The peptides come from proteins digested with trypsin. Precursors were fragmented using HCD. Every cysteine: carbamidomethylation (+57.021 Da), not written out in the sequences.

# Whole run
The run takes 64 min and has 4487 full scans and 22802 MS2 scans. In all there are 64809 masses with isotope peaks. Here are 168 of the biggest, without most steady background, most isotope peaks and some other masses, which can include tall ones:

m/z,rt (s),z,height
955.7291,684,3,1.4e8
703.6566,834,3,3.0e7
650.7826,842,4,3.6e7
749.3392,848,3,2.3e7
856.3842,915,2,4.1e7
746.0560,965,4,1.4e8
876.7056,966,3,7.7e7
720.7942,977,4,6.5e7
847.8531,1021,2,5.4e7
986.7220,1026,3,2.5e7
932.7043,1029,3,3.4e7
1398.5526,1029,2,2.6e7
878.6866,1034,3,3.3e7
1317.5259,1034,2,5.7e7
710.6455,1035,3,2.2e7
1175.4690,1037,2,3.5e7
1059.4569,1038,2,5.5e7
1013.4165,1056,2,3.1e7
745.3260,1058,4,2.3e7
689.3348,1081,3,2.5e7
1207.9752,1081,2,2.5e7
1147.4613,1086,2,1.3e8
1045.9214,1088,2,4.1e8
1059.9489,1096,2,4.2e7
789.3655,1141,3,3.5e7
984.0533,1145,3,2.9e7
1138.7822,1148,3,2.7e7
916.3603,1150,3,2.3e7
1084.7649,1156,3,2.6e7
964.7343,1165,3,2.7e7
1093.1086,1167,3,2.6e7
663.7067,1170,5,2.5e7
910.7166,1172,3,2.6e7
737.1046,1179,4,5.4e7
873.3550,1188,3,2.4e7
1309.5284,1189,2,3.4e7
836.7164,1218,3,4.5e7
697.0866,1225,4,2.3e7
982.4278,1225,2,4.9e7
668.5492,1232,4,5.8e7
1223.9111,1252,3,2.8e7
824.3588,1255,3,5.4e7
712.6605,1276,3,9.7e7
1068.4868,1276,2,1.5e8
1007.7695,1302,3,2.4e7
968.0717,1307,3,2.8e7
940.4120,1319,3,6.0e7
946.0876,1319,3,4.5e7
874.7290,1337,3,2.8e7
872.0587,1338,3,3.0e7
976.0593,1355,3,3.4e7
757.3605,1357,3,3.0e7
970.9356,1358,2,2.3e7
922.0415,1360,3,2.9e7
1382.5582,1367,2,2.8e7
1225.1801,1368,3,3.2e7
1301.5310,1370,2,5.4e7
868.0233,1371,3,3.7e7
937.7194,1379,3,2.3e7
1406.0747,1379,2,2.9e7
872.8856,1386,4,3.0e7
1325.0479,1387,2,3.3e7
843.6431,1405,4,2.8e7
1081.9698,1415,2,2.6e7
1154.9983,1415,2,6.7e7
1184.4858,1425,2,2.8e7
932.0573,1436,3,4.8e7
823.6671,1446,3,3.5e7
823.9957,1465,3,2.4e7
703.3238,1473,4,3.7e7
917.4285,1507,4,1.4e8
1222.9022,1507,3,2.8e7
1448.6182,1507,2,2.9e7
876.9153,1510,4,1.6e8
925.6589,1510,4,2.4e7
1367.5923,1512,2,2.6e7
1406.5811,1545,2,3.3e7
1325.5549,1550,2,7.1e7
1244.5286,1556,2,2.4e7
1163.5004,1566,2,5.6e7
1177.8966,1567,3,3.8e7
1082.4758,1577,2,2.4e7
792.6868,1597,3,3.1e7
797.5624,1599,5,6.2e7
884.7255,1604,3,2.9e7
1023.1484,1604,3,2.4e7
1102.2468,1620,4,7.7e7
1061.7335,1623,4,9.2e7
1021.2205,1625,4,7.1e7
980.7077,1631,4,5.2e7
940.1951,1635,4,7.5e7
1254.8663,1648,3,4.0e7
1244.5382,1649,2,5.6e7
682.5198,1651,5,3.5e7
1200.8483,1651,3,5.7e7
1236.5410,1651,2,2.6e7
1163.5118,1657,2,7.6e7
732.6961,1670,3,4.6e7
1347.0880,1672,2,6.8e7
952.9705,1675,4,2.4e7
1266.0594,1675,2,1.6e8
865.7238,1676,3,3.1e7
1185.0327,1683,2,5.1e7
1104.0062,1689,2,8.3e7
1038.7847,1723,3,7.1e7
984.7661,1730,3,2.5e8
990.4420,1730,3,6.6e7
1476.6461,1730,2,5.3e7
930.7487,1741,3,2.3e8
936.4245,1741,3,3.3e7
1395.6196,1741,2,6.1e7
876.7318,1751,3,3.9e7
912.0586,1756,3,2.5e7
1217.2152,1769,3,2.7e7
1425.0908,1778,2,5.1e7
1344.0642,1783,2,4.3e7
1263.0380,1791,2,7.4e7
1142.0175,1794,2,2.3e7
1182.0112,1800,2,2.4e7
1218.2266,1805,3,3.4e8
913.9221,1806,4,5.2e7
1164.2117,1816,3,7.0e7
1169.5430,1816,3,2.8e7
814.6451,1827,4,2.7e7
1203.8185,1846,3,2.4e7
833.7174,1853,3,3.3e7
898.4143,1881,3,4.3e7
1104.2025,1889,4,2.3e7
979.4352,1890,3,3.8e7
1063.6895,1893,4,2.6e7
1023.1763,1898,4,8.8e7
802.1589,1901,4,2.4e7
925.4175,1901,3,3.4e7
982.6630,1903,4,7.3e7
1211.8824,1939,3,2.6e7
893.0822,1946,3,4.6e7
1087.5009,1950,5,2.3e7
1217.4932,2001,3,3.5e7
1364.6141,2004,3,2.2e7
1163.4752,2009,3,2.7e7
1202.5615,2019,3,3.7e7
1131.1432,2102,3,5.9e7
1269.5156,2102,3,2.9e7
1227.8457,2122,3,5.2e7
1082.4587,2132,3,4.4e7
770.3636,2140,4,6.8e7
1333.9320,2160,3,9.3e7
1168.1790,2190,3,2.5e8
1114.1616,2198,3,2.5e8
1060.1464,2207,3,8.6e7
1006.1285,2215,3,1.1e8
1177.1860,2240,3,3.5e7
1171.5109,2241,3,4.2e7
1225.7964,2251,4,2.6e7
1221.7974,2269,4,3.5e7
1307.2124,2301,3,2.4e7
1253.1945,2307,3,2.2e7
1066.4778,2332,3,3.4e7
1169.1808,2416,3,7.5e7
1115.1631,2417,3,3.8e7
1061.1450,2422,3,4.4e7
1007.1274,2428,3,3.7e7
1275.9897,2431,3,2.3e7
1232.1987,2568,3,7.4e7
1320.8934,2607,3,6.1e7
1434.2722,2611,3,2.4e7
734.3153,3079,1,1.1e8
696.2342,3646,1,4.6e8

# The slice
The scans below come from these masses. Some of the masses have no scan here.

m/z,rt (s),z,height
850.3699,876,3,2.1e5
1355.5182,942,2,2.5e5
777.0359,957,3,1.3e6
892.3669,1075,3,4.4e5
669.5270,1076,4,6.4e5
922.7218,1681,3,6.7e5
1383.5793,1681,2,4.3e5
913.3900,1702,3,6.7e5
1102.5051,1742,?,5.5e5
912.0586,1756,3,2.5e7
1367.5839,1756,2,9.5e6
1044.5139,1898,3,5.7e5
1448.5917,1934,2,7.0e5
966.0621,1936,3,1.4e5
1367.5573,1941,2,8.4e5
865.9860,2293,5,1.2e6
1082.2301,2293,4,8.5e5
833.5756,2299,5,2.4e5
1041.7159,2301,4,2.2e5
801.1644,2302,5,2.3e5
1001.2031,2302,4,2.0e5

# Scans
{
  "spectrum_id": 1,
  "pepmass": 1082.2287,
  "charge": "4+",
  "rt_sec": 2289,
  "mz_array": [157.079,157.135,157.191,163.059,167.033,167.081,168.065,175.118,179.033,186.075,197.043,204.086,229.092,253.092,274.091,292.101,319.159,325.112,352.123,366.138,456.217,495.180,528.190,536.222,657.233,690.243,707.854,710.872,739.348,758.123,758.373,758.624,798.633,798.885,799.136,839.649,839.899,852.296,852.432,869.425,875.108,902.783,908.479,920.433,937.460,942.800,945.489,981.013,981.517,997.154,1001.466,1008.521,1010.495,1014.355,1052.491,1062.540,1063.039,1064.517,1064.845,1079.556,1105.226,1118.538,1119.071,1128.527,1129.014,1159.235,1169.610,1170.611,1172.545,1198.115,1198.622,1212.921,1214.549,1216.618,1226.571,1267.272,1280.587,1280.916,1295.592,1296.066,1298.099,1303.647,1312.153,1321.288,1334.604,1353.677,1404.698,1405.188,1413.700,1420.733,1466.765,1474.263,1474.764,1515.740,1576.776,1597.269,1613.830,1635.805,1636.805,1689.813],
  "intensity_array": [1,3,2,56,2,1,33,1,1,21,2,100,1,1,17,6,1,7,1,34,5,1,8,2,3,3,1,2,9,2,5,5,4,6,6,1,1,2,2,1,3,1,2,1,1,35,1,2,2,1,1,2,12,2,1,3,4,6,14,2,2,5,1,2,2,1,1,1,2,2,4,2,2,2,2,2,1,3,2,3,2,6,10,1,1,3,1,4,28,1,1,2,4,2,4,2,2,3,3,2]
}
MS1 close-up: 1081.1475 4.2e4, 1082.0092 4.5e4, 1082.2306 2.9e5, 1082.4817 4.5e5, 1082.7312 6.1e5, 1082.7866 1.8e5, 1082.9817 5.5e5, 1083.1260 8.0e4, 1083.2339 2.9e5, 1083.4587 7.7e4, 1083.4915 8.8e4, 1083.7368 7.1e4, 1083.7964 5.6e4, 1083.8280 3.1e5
Call: NNGTLYAYIFLHHAGVLPWHDGK, glycosylated (about 1703 Da of glycan, composition uncertain) (prob. 90%)
What each peak is:
  204.09 ox HexNAc
  942.80 Y1+++
  366.14 ox HexHexNAc
  168.07 ox HexNAc-2H2O
  1413.70 Y1++
  186.08 ox HexNAc-H2O
  1064.85 Y3+++ iso1
  1010.50 b9
  1312.15 Y0++
  739.35 y6
  528.19 ox Hex2HexNAc
  1064.52 Y3+++
  798.89 Y3++++ iso1
  799.14 Y3++++ iso2
  1118.54 Y4+++
  758.37 Y2++++ iso1
  456.22 y4
  758.62 Y2++++ iso2
  1063.04 y18++ iso1
  798.63 Y3++++
  1198.62 y21++ iso1
  1062.54 y18++
  875.11 Y0+++
  1353.68 y12
  1172.55 Y5+++
  981.52 y17++ iso1
  1216.62 y11
  1008.52 y9
  758.12 Y2++++
  852.43 y7
  1613.83 y14
  1198.12 y21++
  1079.56 y10
  981.01 y17++
  536.22 int PWHD
  1119.07 y19++
  945.49 y16++
  229.09 b2
  253.09 int HD
  1466.77 y13
  319.16 y3
  1169.61 y20++

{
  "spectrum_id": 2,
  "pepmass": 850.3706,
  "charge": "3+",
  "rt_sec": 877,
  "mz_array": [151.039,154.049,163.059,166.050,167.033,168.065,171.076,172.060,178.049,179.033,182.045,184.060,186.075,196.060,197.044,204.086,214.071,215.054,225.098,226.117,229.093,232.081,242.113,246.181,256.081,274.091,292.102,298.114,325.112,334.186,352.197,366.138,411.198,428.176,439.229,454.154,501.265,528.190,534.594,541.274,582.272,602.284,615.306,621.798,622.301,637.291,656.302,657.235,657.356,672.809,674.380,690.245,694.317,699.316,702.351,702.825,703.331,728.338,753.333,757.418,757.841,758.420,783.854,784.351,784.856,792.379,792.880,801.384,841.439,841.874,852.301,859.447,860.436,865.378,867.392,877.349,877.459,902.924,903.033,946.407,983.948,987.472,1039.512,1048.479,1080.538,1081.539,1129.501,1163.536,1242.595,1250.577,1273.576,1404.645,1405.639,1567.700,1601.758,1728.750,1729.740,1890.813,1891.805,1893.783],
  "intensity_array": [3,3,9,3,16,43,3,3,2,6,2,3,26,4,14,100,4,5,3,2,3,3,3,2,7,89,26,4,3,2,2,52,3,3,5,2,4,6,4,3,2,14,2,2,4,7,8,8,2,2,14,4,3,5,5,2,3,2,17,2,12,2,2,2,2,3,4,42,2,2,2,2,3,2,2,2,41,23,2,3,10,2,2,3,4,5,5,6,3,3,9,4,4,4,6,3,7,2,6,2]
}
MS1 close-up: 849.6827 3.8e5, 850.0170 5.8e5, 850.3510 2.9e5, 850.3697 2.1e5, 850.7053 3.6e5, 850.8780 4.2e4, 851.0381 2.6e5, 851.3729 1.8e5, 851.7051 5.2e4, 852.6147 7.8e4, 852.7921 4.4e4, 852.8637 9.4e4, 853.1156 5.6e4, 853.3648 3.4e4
Call: ITHSPQAHDNPQEK with O-linked sugar of composition HexNAc1Hex1NeuAc2 (+947.323 Da) (unlocalised) (prob. 90%)
What each peak is:
  204.09 ox HexNAc
  274.09 ox NeuAc-H2O
  366.14 ox HexHexNAc
  168.07 ox HexNAc-2H2O
  801.38 Y0++
  292.10 ox NeuAc
  186.08 ox HexNAc-H2O
  902.92 Y1++
  602.28 Y1+++
  657.24 ox HexHexNAcNeuAc
  1601.76 Y0
  1163.54 y10
  439.23 b4
  534.59 Y0+++
  501.27 y4
  694.32 y12++
  1048.48 y9-H2O
  1250.58 y11
  225.10 int HS
  352.20 b3
  728.34 b13++
  615.31 y5
  987.47 b9
  582.27 y10++
  226.12 int PQ
  334.19 b3-H2O
  867.39 y7

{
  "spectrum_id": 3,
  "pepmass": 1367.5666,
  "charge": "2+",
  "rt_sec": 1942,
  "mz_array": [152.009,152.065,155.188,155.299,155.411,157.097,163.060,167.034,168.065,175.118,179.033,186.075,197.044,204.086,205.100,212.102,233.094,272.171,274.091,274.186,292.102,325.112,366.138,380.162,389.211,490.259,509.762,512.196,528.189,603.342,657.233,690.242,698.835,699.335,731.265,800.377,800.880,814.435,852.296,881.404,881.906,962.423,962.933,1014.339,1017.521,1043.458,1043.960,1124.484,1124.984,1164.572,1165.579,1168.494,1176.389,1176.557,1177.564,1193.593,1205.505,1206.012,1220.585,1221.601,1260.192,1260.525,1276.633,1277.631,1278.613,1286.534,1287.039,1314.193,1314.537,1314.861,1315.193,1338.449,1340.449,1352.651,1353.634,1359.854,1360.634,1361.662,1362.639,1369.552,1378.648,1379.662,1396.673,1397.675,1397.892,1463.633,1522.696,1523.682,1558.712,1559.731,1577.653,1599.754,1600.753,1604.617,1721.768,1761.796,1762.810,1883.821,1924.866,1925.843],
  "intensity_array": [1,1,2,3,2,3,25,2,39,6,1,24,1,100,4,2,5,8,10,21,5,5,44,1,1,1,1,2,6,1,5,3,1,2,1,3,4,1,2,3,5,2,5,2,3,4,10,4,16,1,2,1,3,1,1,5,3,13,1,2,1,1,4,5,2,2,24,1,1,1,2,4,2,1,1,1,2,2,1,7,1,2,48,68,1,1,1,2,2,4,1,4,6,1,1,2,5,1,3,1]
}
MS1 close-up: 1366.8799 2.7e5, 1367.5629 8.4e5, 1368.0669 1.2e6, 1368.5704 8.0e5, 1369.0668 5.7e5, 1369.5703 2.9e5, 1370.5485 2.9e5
Call: TMFPNLTDVR carrying about 1541 Da of N-glycan of unsettled composition (prob. 90%)
What each peak is:
  204.09 ox HexNAc
  1397.68 Y1 iso1
  1396.67 Y1
  366.14 ox HexHexNAc
  168.07 ox HexNAc-2H2O
  186.08 ox HexNAc-H2O
  274.19 y2
  1600.75 Y2 iso1
  175.12 y1
  528.19 ox Hex2HexNAc
  881.91 Y3++ iso1
  233.09 b2
  1193.59 Y0
  1599.75 Y2
  205.10 a2
  800.88 Y2++ iso1
  1043.46 Y5++
  800.38 Y2++
  881.40 Y3++
  1761.80 Y3
  962.42 Y4++
  699.34 Y1++ iso1
  212.10 int PN
  698.84 Y1++
  490.26 y4
  380.16 b3
  389.21 y3
  603.34 y5
  814.44 y7

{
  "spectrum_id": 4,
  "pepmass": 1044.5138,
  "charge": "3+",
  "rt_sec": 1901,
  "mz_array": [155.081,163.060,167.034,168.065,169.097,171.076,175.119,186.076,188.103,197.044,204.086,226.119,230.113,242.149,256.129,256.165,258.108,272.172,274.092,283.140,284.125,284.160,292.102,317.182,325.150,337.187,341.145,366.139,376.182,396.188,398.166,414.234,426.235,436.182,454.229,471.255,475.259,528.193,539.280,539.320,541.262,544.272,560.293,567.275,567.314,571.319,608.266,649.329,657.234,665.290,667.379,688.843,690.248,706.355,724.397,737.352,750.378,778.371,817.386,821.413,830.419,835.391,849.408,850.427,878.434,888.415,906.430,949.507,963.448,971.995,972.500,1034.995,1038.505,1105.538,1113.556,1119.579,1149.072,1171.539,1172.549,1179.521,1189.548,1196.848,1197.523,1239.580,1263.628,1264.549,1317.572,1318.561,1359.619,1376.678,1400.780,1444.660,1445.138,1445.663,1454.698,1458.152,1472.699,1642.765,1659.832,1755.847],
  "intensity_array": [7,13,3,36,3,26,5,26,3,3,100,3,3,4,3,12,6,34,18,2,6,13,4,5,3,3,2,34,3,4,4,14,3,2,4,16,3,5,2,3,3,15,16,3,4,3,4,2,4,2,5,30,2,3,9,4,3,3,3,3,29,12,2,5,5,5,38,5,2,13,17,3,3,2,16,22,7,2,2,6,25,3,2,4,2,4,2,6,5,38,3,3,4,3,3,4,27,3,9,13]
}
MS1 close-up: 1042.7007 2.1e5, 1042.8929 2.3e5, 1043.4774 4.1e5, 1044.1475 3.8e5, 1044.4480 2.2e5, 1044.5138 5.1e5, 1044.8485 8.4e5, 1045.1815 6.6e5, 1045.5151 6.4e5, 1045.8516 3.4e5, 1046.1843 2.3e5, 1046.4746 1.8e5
Call: GPP(+15.99)GPGEGGIAPGEP(+15.99)GLP(+15.99)GLP(+15.99)GSP(+15.99)GPQGPVGPP(+15.99)GK (prob. 65%)
What each peak is:
  906.43 b11
  1376.68 y15
  688.84 y15++
  830.42 y18++
  1472.70 b17
  171.08 int P(+15.99)G
  1189.55 b14
  1119.58 y12
  972.50 y21++ iso1
  471.26 y5
  560.29 y12++
  1113.56 y24++
  414.23 y4
  284.16 int P(+15.99)GL
  972.00 y21++
  1755.85 b20
  835.39 b10
  1659.83 y18
  724.40 y8
  1149.07 y25++
  155.08 b2
  284.13 int PGE
  258.11 int P(+15.99)GS
  1359.62 b16
  317.18 y3
  667.38 y7
  888.42 b11-H2O
  949.51 y10
  878.43 a11
  398.17 int PGEGG
  608.27 b7
  242.15 int GIA
  567.31 int P(+15.99)GLP(+15.99)GL
  454.23 y5-NH3
  396.19 int P(+15.99)GPQ
  817.39 b10-H2O
  1454.70 b17-H2O
  169.10 int AP
  567.28 int PGEP(+15.99)GL
  475.26 y10++
  1038.51 parent-H2O+++
  541.26 int P(+15.99)GLP(+15.99)GS
  1642.77 b19
  226.12 int PQ
  325.15 b4
  821.41 y18-H2O++
  1263.63 y14
  665.29 b8
  283.14 int GPQ
  1172.55 b14-H2O iso1
  341.15 int GPGE
  1171.54 b14-H2O

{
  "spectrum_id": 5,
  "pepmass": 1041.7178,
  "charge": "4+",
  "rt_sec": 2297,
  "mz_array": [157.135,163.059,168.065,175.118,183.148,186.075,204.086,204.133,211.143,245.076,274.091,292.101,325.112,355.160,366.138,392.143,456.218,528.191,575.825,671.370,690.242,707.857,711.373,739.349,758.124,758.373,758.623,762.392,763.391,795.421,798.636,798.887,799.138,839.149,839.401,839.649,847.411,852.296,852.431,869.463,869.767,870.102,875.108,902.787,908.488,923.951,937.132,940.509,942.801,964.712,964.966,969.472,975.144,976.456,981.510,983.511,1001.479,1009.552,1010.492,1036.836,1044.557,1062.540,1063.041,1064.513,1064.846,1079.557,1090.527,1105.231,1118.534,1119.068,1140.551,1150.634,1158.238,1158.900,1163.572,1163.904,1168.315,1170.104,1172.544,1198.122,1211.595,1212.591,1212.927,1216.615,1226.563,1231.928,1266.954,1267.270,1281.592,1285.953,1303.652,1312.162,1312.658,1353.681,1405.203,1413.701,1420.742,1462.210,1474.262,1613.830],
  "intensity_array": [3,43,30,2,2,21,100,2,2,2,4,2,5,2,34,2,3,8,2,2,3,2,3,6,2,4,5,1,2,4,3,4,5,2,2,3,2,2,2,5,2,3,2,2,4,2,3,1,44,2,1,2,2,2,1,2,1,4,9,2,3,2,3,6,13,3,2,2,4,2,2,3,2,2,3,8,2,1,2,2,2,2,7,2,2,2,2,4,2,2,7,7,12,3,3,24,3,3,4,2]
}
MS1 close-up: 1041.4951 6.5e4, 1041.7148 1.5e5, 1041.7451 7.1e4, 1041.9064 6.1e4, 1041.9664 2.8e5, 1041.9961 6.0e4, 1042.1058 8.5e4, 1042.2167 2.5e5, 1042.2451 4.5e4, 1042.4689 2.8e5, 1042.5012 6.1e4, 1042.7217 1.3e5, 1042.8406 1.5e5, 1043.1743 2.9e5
Call: NNGTLYAYIFLHHAGVLPWHDGK plus an N-glycan near 1541 Da; its composition is open (prob. 90%)
What each peak is:
  204.09 ox HexNAc
  942.80 Y1+++
  366.14 ox HexHexNAc
  168.07 ox HexNAc-2H2O
  1413.70 Y1++
  186.08 ox HexNAc-H2O
  1064.85 Y3+++ iso1
  1312.66 Y0++ iso1
  1010.49 b9
  528.19 ox Hex2HexNAc
  1312.16 Y0++
  1064.51 Y3+++
  739.35 y6
  799.14 Y3++++ iso2
  758.62 Y2++++ iso2
  1118.53 Y4+++
  798.89 Y3++++ iso1
  758.37 Y2++++ iso1
  1063.04 y18++ iso1
  456.22 y4
  839.65 Y4++++ iso2
  1353.68 y12
  1079.56 y10
  798.64 Y3++++
  1216.62 y11
  1062.54 y18++
  852.43 y7
  839.40 Y4++++ iso1
  204.13 y2
  1198.12 y21++
  875.11 Y0+++
  839.15 Y4++++
  183.15 int LP-CO
  1172.54 Y5+++
  211.14 int LP
  1613.83 y14
  758.12 Y2++++

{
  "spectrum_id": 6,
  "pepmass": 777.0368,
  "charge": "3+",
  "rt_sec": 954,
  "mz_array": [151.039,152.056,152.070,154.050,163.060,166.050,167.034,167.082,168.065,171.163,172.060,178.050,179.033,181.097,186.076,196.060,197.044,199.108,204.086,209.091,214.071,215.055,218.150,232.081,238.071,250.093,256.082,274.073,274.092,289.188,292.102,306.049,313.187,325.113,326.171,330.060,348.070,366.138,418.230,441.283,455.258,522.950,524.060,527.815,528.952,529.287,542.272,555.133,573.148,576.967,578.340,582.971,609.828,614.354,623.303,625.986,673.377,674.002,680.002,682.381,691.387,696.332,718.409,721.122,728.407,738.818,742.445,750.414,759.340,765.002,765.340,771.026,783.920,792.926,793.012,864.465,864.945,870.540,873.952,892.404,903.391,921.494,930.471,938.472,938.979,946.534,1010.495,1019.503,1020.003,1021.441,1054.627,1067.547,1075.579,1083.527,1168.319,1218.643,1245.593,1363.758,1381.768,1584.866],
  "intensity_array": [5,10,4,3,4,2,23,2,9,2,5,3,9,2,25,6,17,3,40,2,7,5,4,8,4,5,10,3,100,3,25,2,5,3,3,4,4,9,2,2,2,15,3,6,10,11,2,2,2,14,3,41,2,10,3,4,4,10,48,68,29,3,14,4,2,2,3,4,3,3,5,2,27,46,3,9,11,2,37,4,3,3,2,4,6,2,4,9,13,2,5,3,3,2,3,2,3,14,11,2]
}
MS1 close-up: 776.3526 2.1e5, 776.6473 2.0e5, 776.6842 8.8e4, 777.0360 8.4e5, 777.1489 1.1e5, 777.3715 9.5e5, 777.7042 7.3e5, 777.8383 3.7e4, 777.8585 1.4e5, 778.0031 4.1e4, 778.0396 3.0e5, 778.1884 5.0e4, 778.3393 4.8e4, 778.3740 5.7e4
Call: EPTPSKKPVEAAK and O-linked sugar of composition HexNAc1Hex1NeuAc2 (+947.323 Da), position not fixed by the fragments (prob. 90%)
What each peak is:
  274.09 ox NeuAc-H2O
  792.93 Y1++
  204.09 ox HexNAc
  691.39 Y0++
  292.10 ox NeuAc
  186.08 ox HexNAc-H2O
  529.29 Y1+++ iso1
  1381.77 Y0
  528.95 Y1+++
  614.35 y6
  168.07 ox HexNAc-2H2O
  366.14 ox HexHexNAc
  527.82 y10++
  313.19 int PSK
  1054.63 y10
  750.41 b7-H2O
  218.15 y2
  742.45 y7
  578.34 y11++
  289.19 y3
  1075.58 b10-H2O
  199.11 a2
  326.17 int PVE
  623.30 b6-NH3
  418.23 y4
  441.28 int PSKK
  209.09 b2-H2O
  946.53 b9-H2O
  1584.87 Y1
  870.54 y8
  1218.64 b12-NH3
  609.83 b12-NH3++

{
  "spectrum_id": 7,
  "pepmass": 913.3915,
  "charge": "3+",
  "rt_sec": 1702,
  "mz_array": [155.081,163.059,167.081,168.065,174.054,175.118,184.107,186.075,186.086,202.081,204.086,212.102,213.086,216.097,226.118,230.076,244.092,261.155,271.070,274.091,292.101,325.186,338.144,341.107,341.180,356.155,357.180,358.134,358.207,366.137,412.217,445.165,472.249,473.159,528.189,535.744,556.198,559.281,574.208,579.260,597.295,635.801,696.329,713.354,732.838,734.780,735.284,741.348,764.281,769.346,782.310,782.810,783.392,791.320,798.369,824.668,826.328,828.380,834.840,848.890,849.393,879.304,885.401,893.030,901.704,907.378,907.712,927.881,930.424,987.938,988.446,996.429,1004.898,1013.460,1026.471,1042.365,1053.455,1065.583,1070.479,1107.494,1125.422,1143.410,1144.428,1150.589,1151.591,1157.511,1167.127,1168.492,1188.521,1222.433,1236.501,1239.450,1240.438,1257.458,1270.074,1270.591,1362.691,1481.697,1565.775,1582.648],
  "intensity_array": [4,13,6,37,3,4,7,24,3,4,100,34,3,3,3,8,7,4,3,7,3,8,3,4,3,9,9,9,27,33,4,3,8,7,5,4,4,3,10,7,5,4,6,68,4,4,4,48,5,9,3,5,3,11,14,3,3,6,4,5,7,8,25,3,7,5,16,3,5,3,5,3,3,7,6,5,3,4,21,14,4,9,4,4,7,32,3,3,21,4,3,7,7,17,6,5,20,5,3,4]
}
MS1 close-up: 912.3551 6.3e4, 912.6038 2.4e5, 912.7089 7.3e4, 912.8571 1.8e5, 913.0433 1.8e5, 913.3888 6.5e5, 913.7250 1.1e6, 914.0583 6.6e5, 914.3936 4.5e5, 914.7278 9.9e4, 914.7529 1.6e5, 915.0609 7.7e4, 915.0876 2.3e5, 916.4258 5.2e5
Call: NDQDTW(+3.99)DYTNPNLSGQGDPGSNPNK (prob. 90%)
What each peak is:
  713.35 y7
  741.35 y15++
  212.10 int NP
  1157.51 y12
  358.21 y3
  885.40 y9
  1070.48 y11
  1257.46 b10
  907.71 parent-NH3+++
  798.37 y16++
  574.21 b5
  357.18 y7++
  358.13 b3
  356.16 int PGSN
  1143.41 b9
  879.30 b7
  472.25 y4
  325.19 int PNL
  230.08 b2
  579.26 y12++
  473.16 b4
  184.11 int NP-CO
  1013.46 y10
  1239.45 b10-H2O
  849.39 y17++ iso1
  1240.44 b10-NH3
  244.09 int DQ
  696.33 y7-NH3
  828.38 y8
  907.38 parent-H2O+++
  1481.70 y15
  1270.59 y13
  930.42 y18++
  597.30 int PNLSGQ
  764.28 b6
  988.45 y19++ iso1
  1042.37 b8
  848.89 y17++
  732.84 y15-NH3++
  535.74 y11++
  202.08 a2
  261.16 y2
  412.22 int PNLS
  635.80 y13++
  556.20 b5-H2O
  341.11 b3-NH3
  155.08 int PG
  341.18 y3-NH3
  445.17 a4
  216.10 int TN
  213.09 int DP
  186.09 int GQ
  987.94 y19++
  1053.46 y11-NH3
  559.28 y5
  996.43 y10-NH3

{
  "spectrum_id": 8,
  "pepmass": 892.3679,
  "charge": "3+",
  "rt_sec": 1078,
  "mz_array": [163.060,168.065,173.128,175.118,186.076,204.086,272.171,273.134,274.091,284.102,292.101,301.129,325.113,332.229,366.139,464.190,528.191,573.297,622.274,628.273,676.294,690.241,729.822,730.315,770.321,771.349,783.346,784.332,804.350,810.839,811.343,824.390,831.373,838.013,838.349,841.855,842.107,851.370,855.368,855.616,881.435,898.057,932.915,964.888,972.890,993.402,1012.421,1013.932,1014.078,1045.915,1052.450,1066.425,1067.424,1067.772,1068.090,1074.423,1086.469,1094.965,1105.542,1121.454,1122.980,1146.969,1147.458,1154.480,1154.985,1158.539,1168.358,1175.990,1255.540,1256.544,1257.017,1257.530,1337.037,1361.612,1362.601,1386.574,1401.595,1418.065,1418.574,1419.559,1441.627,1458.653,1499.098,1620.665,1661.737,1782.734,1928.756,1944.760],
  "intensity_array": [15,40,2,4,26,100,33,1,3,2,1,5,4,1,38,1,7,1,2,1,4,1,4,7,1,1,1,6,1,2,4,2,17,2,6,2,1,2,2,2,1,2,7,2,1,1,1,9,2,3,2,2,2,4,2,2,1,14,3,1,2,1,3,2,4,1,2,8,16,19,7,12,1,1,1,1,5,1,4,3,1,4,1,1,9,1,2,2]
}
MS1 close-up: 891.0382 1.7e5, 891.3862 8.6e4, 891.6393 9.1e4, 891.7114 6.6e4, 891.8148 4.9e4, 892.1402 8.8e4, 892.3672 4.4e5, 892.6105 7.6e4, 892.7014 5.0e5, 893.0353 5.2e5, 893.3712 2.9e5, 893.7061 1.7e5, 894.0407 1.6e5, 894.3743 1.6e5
Call: YHYNGTFEDGKK carrying about 1216 Da of N-glycan of unsettled composition (prob. 90%)
What each peak is:
  204.09 ox HexNAc
  168.07 ox HexNAc-2H2O
  366.14 ox HexHexNAc
  186.08 ox HexNAc-H2O
  831.37 Y1++
  1094.97 Y4++
  1661.74 Y1
  1013.93 Y3++
  1175.99 Y5++
  932.92 Y2++
  528.19 ox Hex2HexNAc
  730.32 Y4+++
  784.33 Y5+++
  301.13 b2
  676.29 Y3+++
  1458.65 Y0
  622.27 Y2+++
  1158.54 y10
  464.19 b3
  1012.42 b8
  273.13 a2
  332.23 y3
  881.44 y8

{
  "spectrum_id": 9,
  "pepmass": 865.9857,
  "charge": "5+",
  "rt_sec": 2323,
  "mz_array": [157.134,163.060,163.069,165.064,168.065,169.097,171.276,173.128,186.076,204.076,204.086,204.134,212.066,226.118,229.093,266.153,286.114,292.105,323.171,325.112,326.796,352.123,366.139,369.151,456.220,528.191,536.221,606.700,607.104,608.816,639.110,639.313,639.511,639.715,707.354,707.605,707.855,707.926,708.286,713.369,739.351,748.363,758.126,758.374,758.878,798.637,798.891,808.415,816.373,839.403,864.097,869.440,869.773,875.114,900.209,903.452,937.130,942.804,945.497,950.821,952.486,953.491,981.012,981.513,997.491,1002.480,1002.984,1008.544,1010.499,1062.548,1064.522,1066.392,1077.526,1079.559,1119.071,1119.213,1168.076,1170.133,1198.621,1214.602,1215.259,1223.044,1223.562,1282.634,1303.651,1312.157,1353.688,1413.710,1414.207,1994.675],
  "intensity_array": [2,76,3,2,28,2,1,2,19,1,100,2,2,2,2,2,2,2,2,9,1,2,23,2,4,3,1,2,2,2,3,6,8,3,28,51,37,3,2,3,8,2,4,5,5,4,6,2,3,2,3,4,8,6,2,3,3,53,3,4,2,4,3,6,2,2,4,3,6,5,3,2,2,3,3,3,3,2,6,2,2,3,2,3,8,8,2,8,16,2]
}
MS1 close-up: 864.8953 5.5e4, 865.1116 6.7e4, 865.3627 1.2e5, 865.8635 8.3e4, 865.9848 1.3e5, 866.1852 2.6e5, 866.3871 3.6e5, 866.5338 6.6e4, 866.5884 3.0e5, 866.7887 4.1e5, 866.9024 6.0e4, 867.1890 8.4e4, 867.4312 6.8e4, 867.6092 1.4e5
Call: NN(+1702.58)GTLYAYIFLHHAGVLPWHDGK (prob. 90%)
What each peak is:
  204.09 ox HexNAc
  942.80 Y1+++
  707.61 Y1++++ iso1
  707.86 Y1++++ iso2
  168.07 ox HexNAc-2H2O
  707.35 Y1++++
  366.14 ox HexHexNAc
  186.08 ox HexNAc-H2O
  1414.21 Y1++ iso1
  1312.16 Y0++
  739.35 y6
  639.51 Y3^5 iso2
  1413.71 Y1++
  639.31 Y3^5 iso1
  798.89 y14-NH3++
  875.11 Y0+++
  981.51 y17++ iso1
  1198.62 y11-H2O
  1010.50 b9
  1062.55 y18++
  758.37 Y2++++ iso1
  758.13 Y2++++
  798.64 Y3++++
  456.22 y4
  1064.52 Y3+++
  945.50 y16++
  639.11 Y3^5
  1008.54 y9
  981.01 y17++
  1079.56 y10
  528.19 ox Hex2HexNAc
  639.72 Y3^5 iso3
  1119.07 y19++
  369.15 b4-H2O
  286.11 b3
  1353.69 y12
  808.42 b14++
  606.70 Y2^5
  229.09 b2
  212.07 b2-NH3
  204.13 y2
  608.82 y11++
  536.22 int PWHD

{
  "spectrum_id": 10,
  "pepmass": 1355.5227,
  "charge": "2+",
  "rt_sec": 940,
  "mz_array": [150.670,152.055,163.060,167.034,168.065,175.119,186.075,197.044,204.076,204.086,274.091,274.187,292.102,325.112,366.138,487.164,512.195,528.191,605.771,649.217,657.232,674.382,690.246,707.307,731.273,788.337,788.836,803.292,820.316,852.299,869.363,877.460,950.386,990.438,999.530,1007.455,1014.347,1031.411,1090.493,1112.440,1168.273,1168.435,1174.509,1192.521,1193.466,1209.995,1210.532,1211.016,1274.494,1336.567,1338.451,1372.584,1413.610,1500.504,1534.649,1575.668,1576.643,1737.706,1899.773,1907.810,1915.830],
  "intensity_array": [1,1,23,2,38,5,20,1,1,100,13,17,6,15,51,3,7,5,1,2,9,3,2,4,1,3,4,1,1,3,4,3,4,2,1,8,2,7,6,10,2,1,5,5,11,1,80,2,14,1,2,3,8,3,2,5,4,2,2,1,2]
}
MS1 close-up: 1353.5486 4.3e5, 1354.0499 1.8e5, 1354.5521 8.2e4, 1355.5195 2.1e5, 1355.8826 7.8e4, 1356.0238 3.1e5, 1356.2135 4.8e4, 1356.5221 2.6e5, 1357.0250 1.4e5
Call: GICNSSDVR, glycosylated (about 1703 Da of glycan, composition uncertain) (prob. 90%)
What each peak is:
  204.09 ox HexNAc
  1210.53 Y1
  366.14 ox HexHexNAc
  168.07 ox HexNAc-2H2O
  186.08 ox HexNAc-H2O
  274.19 y2
  1007.46 Y0
  1413.61 Y2
  175.12 y1
  528.19 ox Hex2HexNAc
  1575.67 Y3
  707.31 Y2++
  950.39 Y5++
  869.36 Y4++
  788.84 Y3++ iso1
  788.34 Y3++
  1737.71 Y4
  1899.77 Y5
  605.77 Y1++
  820.32 y7-NH3

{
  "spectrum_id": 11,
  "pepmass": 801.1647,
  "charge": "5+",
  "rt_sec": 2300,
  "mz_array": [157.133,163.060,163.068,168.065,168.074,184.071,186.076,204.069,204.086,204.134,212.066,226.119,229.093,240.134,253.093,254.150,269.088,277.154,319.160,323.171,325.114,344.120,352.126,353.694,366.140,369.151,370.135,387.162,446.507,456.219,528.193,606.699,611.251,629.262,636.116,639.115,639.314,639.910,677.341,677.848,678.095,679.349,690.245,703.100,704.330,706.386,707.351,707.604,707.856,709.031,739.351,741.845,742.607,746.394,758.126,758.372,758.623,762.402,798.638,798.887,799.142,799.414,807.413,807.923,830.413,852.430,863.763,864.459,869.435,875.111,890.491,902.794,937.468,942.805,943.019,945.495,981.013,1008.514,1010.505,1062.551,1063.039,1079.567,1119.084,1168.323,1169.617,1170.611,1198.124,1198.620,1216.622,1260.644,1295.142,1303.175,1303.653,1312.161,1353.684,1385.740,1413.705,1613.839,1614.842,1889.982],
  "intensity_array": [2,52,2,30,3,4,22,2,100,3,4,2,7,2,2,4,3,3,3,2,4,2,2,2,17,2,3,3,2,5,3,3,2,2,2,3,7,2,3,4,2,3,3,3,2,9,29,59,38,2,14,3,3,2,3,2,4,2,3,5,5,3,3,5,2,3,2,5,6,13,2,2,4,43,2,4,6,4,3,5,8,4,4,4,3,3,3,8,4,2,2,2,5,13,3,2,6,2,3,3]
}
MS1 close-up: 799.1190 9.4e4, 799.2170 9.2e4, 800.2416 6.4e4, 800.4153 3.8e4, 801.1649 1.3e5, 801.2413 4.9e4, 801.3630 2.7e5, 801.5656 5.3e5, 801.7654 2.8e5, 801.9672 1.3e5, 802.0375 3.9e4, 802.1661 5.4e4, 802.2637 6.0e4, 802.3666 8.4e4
Call: NN(+1378.48)GTLYAYIFLHHAGVLPWHDGK (prob. 90%)
What each peak is:
  204.09 ox HexNAc
  707.60 Y1++++ iso1
  942.81 Y1+++
  707.86 Y1++++ iso2
  168.07 ox HexNAc-2H2O
  707.35 Y1++++
  186.08 ox HexNAc-H2O
  366.14 ox HexHexNAc
  739.35 y6
  875.11 Y0+++
  1312.16 Y0++
  1198.62 y11-H2O
  229.09 b2
  639.31 Y3^5 iso1
  981.01 y17++
  1413.71 Y1++
  456.22 y4
  799.14 Y3++++ iso2
  798.89 Y3++++ iso1
  1062.55 y18++
  758.62 Y2++++ iso2
  1119.08 y19++
  945.50 y16++
  212.07 b2-NH3
  1216.62 y11
  677.85 y12++ iso1
  1079.57 y10
  1008.51 y9
  758.13 Y2++++
  807.41 y14++
  1353.68 y12
  798.64 Y3++++
  204.13 y2
  370.14 b4-NH3
  639.12 Y3^5
  1614.84 y14 iso1
  528.19 ox Hex2HexNAc
  1010.51 b9
  1198.12 y21++
  277.15 int LY
  677.34 y12++
  1889.98 y16
  269.09 b3-NH3
  319.16 y3
  387.16 b4
  1169.62 y20++
  852.43 y7
  606.70 Y2^5
  746.39 y19+++
  253.09 int HD
  758.37 Y2++++ iso1
  1613.84 y14
  369.15 b4-H2O

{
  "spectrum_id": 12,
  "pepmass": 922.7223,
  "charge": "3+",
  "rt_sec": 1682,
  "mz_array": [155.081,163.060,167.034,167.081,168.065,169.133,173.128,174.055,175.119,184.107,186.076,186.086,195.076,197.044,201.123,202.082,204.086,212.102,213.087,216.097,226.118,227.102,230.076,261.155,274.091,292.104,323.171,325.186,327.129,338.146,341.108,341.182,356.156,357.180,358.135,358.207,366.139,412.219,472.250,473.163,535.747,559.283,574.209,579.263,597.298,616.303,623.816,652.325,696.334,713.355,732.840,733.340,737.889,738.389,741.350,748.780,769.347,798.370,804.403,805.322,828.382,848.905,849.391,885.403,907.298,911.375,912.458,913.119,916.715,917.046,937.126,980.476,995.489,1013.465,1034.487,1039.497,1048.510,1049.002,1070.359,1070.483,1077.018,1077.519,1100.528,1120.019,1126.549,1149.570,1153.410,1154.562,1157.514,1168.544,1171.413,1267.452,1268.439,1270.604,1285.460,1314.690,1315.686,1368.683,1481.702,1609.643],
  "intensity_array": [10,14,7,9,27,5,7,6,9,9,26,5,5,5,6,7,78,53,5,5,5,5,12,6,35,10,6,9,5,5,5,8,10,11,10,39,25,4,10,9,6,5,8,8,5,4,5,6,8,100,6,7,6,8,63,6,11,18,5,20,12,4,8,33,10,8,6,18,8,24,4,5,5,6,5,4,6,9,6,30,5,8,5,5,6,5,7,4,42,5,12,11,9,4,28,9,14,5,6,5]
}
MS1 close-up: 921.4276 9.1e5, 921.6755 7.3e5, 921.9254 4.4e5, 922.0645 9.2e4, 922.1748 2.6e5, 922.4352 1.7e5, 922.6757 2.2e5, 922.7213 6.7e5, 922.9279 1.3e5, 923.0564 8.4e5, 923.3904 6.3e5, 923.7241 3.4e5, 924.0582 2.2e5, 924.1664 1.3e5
Against scan 7, this peptide measures about 27.99 Da heavier. Shared peaks include that scan's y11, y11++, y12, y12++, y13, y15, y15++ and y16++. Moved by the same mass: scan 7's b7 to 907.30, b8 to 1070.36, b9 to 1171.41, b10 to 1285.46.
Call: NDQDTW(+31.99)DYTNPNLSGQGDPGSNPNK (prob. 85%)
What each peak is:
  713.36 y7
  741.35 y15++
  212.10 int NP
  1157.51 y12
  358.21 y3
  885.40 y9
  1070.48 y11
  1285.46 b10
  917.05 parent-NH3+++
  798.37 y16++
  230.08 b2
  1171.41 b9
  828.38 y8
  357.18 y7++
  1267.45 b10-H2O
  472.25 y4
  358.14 b3
  907.30 b7
  356.16 int PGSN
  155.08 int PG
  184.11 int NP-CO
  1268.44 b10-NH3
  473.16 b4
  325.19 int PNL
  696.33 y7-NH3
  579.26 y12++
  341.18 y3-NH3
  574.21 b5
  916.72 parent-H2O+++
  1153.41 b9-H2O
  173.13 int LS-CO
  733.34 y15-NH3++ iso1
  202.08 a2
  201.12 int LS
  261.16 y2
  1013.47 y10
  732.84 y15-NH3++
  535.75 y11++
  1481.70 y15
  1070.36 b8
  186.09 int GQ
  559.28 y5
  1609.64 b13
  327.13 int GDPG
  597.30 int PNLSGQ
  216.10 int TN
  341.11 b3-NH3
  213.09 int DP
  1270.60 y13
  412.22 int PNLS
  616.30 y6

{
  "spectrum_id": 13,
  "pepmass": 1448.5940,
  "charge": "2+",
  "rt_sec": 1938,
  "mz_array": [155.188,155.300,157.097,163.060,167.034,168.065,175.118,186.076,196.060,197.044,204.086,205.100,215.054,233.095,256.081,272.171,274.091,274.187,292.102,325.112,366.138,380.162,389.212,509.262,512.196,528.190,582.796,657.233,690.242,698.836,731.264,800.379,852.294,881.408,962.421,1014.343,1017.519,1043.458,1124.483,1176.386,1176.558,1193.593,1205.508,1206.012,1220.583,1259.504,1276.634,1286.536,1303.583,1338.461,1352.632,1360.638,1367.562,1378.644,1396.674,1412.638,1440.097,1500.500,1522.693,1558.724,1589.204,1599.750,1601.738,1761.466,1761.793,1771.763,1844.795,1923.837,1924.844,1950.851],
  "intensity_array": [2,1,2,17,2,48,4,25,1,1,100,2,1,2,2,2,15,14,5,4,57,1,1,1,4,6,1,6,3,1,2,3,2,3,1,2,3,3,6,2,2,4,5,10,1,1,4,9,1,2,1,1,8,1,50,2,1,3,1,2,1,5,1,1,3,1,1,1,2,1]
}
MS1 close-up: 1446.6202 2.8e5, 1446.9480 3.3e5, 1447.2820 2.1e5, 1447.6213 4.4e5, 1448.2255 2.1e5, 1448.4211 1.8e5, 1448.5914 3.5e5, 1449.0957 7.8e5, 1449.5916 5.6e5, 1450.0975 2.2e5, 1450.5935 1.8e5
Call: TMFPNLTDVR carrying about 1703 Da of N-glycan of unsettled composition (prob. 90%)
What each peak is:
  204.09 ox HexNAc
  366.14 ox HexHexNAc
  1396.67 Y1
  168.07 ox HexNAc-2H2O
  186.08 ox HexNAc-H2O
  274.19 y2
  528.19 ox Hex2HexNAc
  1599.75 Y2
  175.12 y1
  1193.59 Y0
  800.38 Y2++
  1761.79 Y3
  1043.46 Y5++
  881.41 Y3++
  233.10 b2
  205.10 a2
  698.84 Y1++
  389.21 y3
  380.16 b3

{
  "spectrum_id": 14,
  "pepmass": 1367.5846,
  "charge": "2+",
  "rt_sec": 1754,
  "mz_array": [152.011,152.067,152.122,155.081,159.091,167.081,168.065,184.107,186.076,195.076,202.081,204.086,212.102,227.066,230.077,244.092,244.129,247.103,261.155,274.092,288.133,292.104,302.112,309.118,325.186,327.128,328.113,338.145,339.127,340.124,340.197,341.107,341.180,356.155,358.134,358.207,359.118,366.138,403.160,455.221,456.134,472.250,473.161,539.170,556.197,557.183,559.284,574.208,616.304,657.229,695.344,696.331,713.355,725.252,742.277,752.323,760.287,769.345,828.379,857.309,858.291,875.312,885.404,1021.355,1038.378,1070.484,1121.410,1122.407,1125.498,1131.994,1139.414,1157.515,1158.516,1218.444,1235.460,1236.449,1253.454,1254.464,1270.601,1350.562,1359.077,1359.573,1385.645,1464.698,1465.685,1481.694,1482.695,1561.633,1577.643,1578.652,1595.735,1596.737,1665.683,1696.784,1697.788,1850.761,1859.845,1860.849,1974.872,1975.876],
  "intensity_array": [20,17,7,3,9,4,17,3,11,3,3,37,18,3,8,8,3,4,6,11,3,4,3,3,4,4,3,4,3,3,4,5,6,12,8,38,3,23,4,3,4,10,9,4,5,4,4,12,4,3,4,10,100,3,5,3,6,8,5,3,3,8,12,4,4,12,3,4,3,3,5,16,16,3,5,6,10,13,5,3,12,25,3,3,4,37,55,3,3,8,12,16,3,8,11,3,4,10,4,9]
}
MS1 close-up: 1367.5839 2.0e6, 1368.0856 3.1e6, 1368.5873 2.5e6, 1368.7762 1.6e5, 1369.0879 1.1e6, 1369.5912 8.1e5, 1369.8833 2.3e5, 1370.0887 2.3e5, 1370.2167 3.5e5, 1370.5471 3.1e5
Against scan 7, this peptide measures about 4.00 Da lighter. Shared peaks include that scan's y5, y7, y8, y9, y11, y12, y13 and y15. Moved by the same mass: scan 7's b6 to 760.29, b7 to 875.31, b8 to 1038.38, b9 to 1139.41.
Call: NDQDTWDYTNPNLSGQGDPGSNPNK (prob. 99%)
What each peak is:
  713.36 y7
  1482.70 y15 iso1
  358.21 y3
  1481.69 y15
  1359.57 parent-NH3++ iso1
  212.10 int NP
  1596.74 y16 iso1
  1158.52 y12 iso1
  1157.52 y12
  1359.08 parent-NH3++
  1070.48 y11
  885.40 y9
  356.16 int PGSN
  574.21 b5
  1595.74 y16
  1697.79 y17 iso1
  472.25 y4
  696.33 y7-NH3
  473.16 b4
  159.09 imm(W)
  875.31 b7
  244.09 int DQ
  230.08 b2
  1696.78 y17
  358.13 b3
  261.16 y2
  341.18 y3-NH3
  1236.45 b10-NH3
  760.29 b6
  742.28 b6-H2O
  1270.60 y13
  1235.46 b10-H2O
  341.11 b3-NH3
  1139.41 b9
  828.38 y8
  556.20 b5-H2O
  695.34 y7-H2O
  1038.38 b8
  403.16 int DTW
  325.19 int PNL
  1122.41 b9-NH3
  559.28 y5
  456.13 b4-NH3
  327.13 int GDPG
  1021.36 b8-NH3
  1974.87 y19
  340.20 y3-H2O
  1859.85 y18
  616.30 y6
  557.18 b5-NH3
  184.11 int NP-CO
  1577.64 b13
  302.11 int WD
  1121.41 b9-H2O
  155.08 int PG
  857.31 b7-H2O
  202.08 a2
  455.22 y4-NH3
  244.13 y2-NH3
  340.12 b3-H2O
  858.29 b7-NH3
  288.13 int TW
  359.12 int DQD

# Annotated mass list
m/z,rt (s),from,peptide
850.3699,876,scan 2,"ITHSPQAHDNPQEK, carrying O-linked sugar of composition HexNAc1Hex1NeuAc2 (+947.323 Da) at an undetermined site"
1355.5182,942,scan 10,GICNSSDVR carrying about 1703 Da of N-glycan of unsettled composition
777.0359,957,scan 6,"EPTPSKKPVEAAK, carrying O-linked sugar of composition HexNAc1Hex1NeuAc2 (+947.323 Da) at an undetermined site"
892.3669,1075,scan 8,"YHYNGTFEDGKK with an N-glycan of about 1216 Da, composition not settled"
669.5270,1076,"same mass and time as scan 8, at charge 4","YHYNGTFEDGKK with an N-glycan of about 1216 Da, composition not settled"
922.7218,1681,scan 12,NDQDTW(+31.99)DYTNPNLSGQGDPGSNPNK
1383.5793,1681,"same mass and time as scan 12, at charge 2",NDQDTW(+31.99)DYTNPNLSGQGDPGSNPNK
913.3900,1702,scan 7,NDQDTW(+3.99)DYTNPNLSGQGDPGSNPNK
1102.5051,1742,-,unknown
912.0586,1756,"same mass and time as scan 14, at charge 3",NDQDTWDYTNPNLSGQGDPGSNPNK
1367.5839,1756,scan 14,NDQDTWDYTNPNLSGQGDPGSNPNK
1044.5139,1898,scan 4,GPP(+15.99)GPGEGGIAPGEP(+15.99)GLP(+15.99)GLP(+15.99)GSP(+15.99)GPQGPVGPP(+15.99)GK (uncertain)
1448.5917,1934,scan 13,"TMFPNLTDVR with an N-glycan of about 1703 Da, composition not settled"
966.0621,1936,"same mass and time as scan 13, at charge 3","TMFPNLTDVR, glycosylated (about 1703 Da of glycan, composition uncertain)"
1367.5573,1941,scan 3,TMFPNLTDVR carrying about 1541 Da of N-glycan of unsettled composition
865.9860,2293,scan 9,NN(+1702.58)GTLYAYIFLHHAGVLPWHDGK
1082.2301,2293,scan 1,"NNGTLYAYIFLHHAGVLPWHDGK with an N-glycan of about 1703 Da, composition not settled"
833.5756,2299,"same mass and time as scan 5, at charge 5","NNGTLYAYIFLHHAGVLPWHDGK, glycosylated (about 1541 Da of glycan, composition uncertain)"
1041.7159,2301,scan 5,NNGTLYAYIFLHHAGVLPWHDGK plus an N-glycan near 1541 Da; its composition is open
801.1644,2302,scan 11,NN(+1378.48)GTLYAYIFLHHAGVLPWHDGK
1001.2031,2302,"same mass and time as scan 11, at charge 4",NN(+1378.48)GTLYAYIFLHHAGVLPWHDGK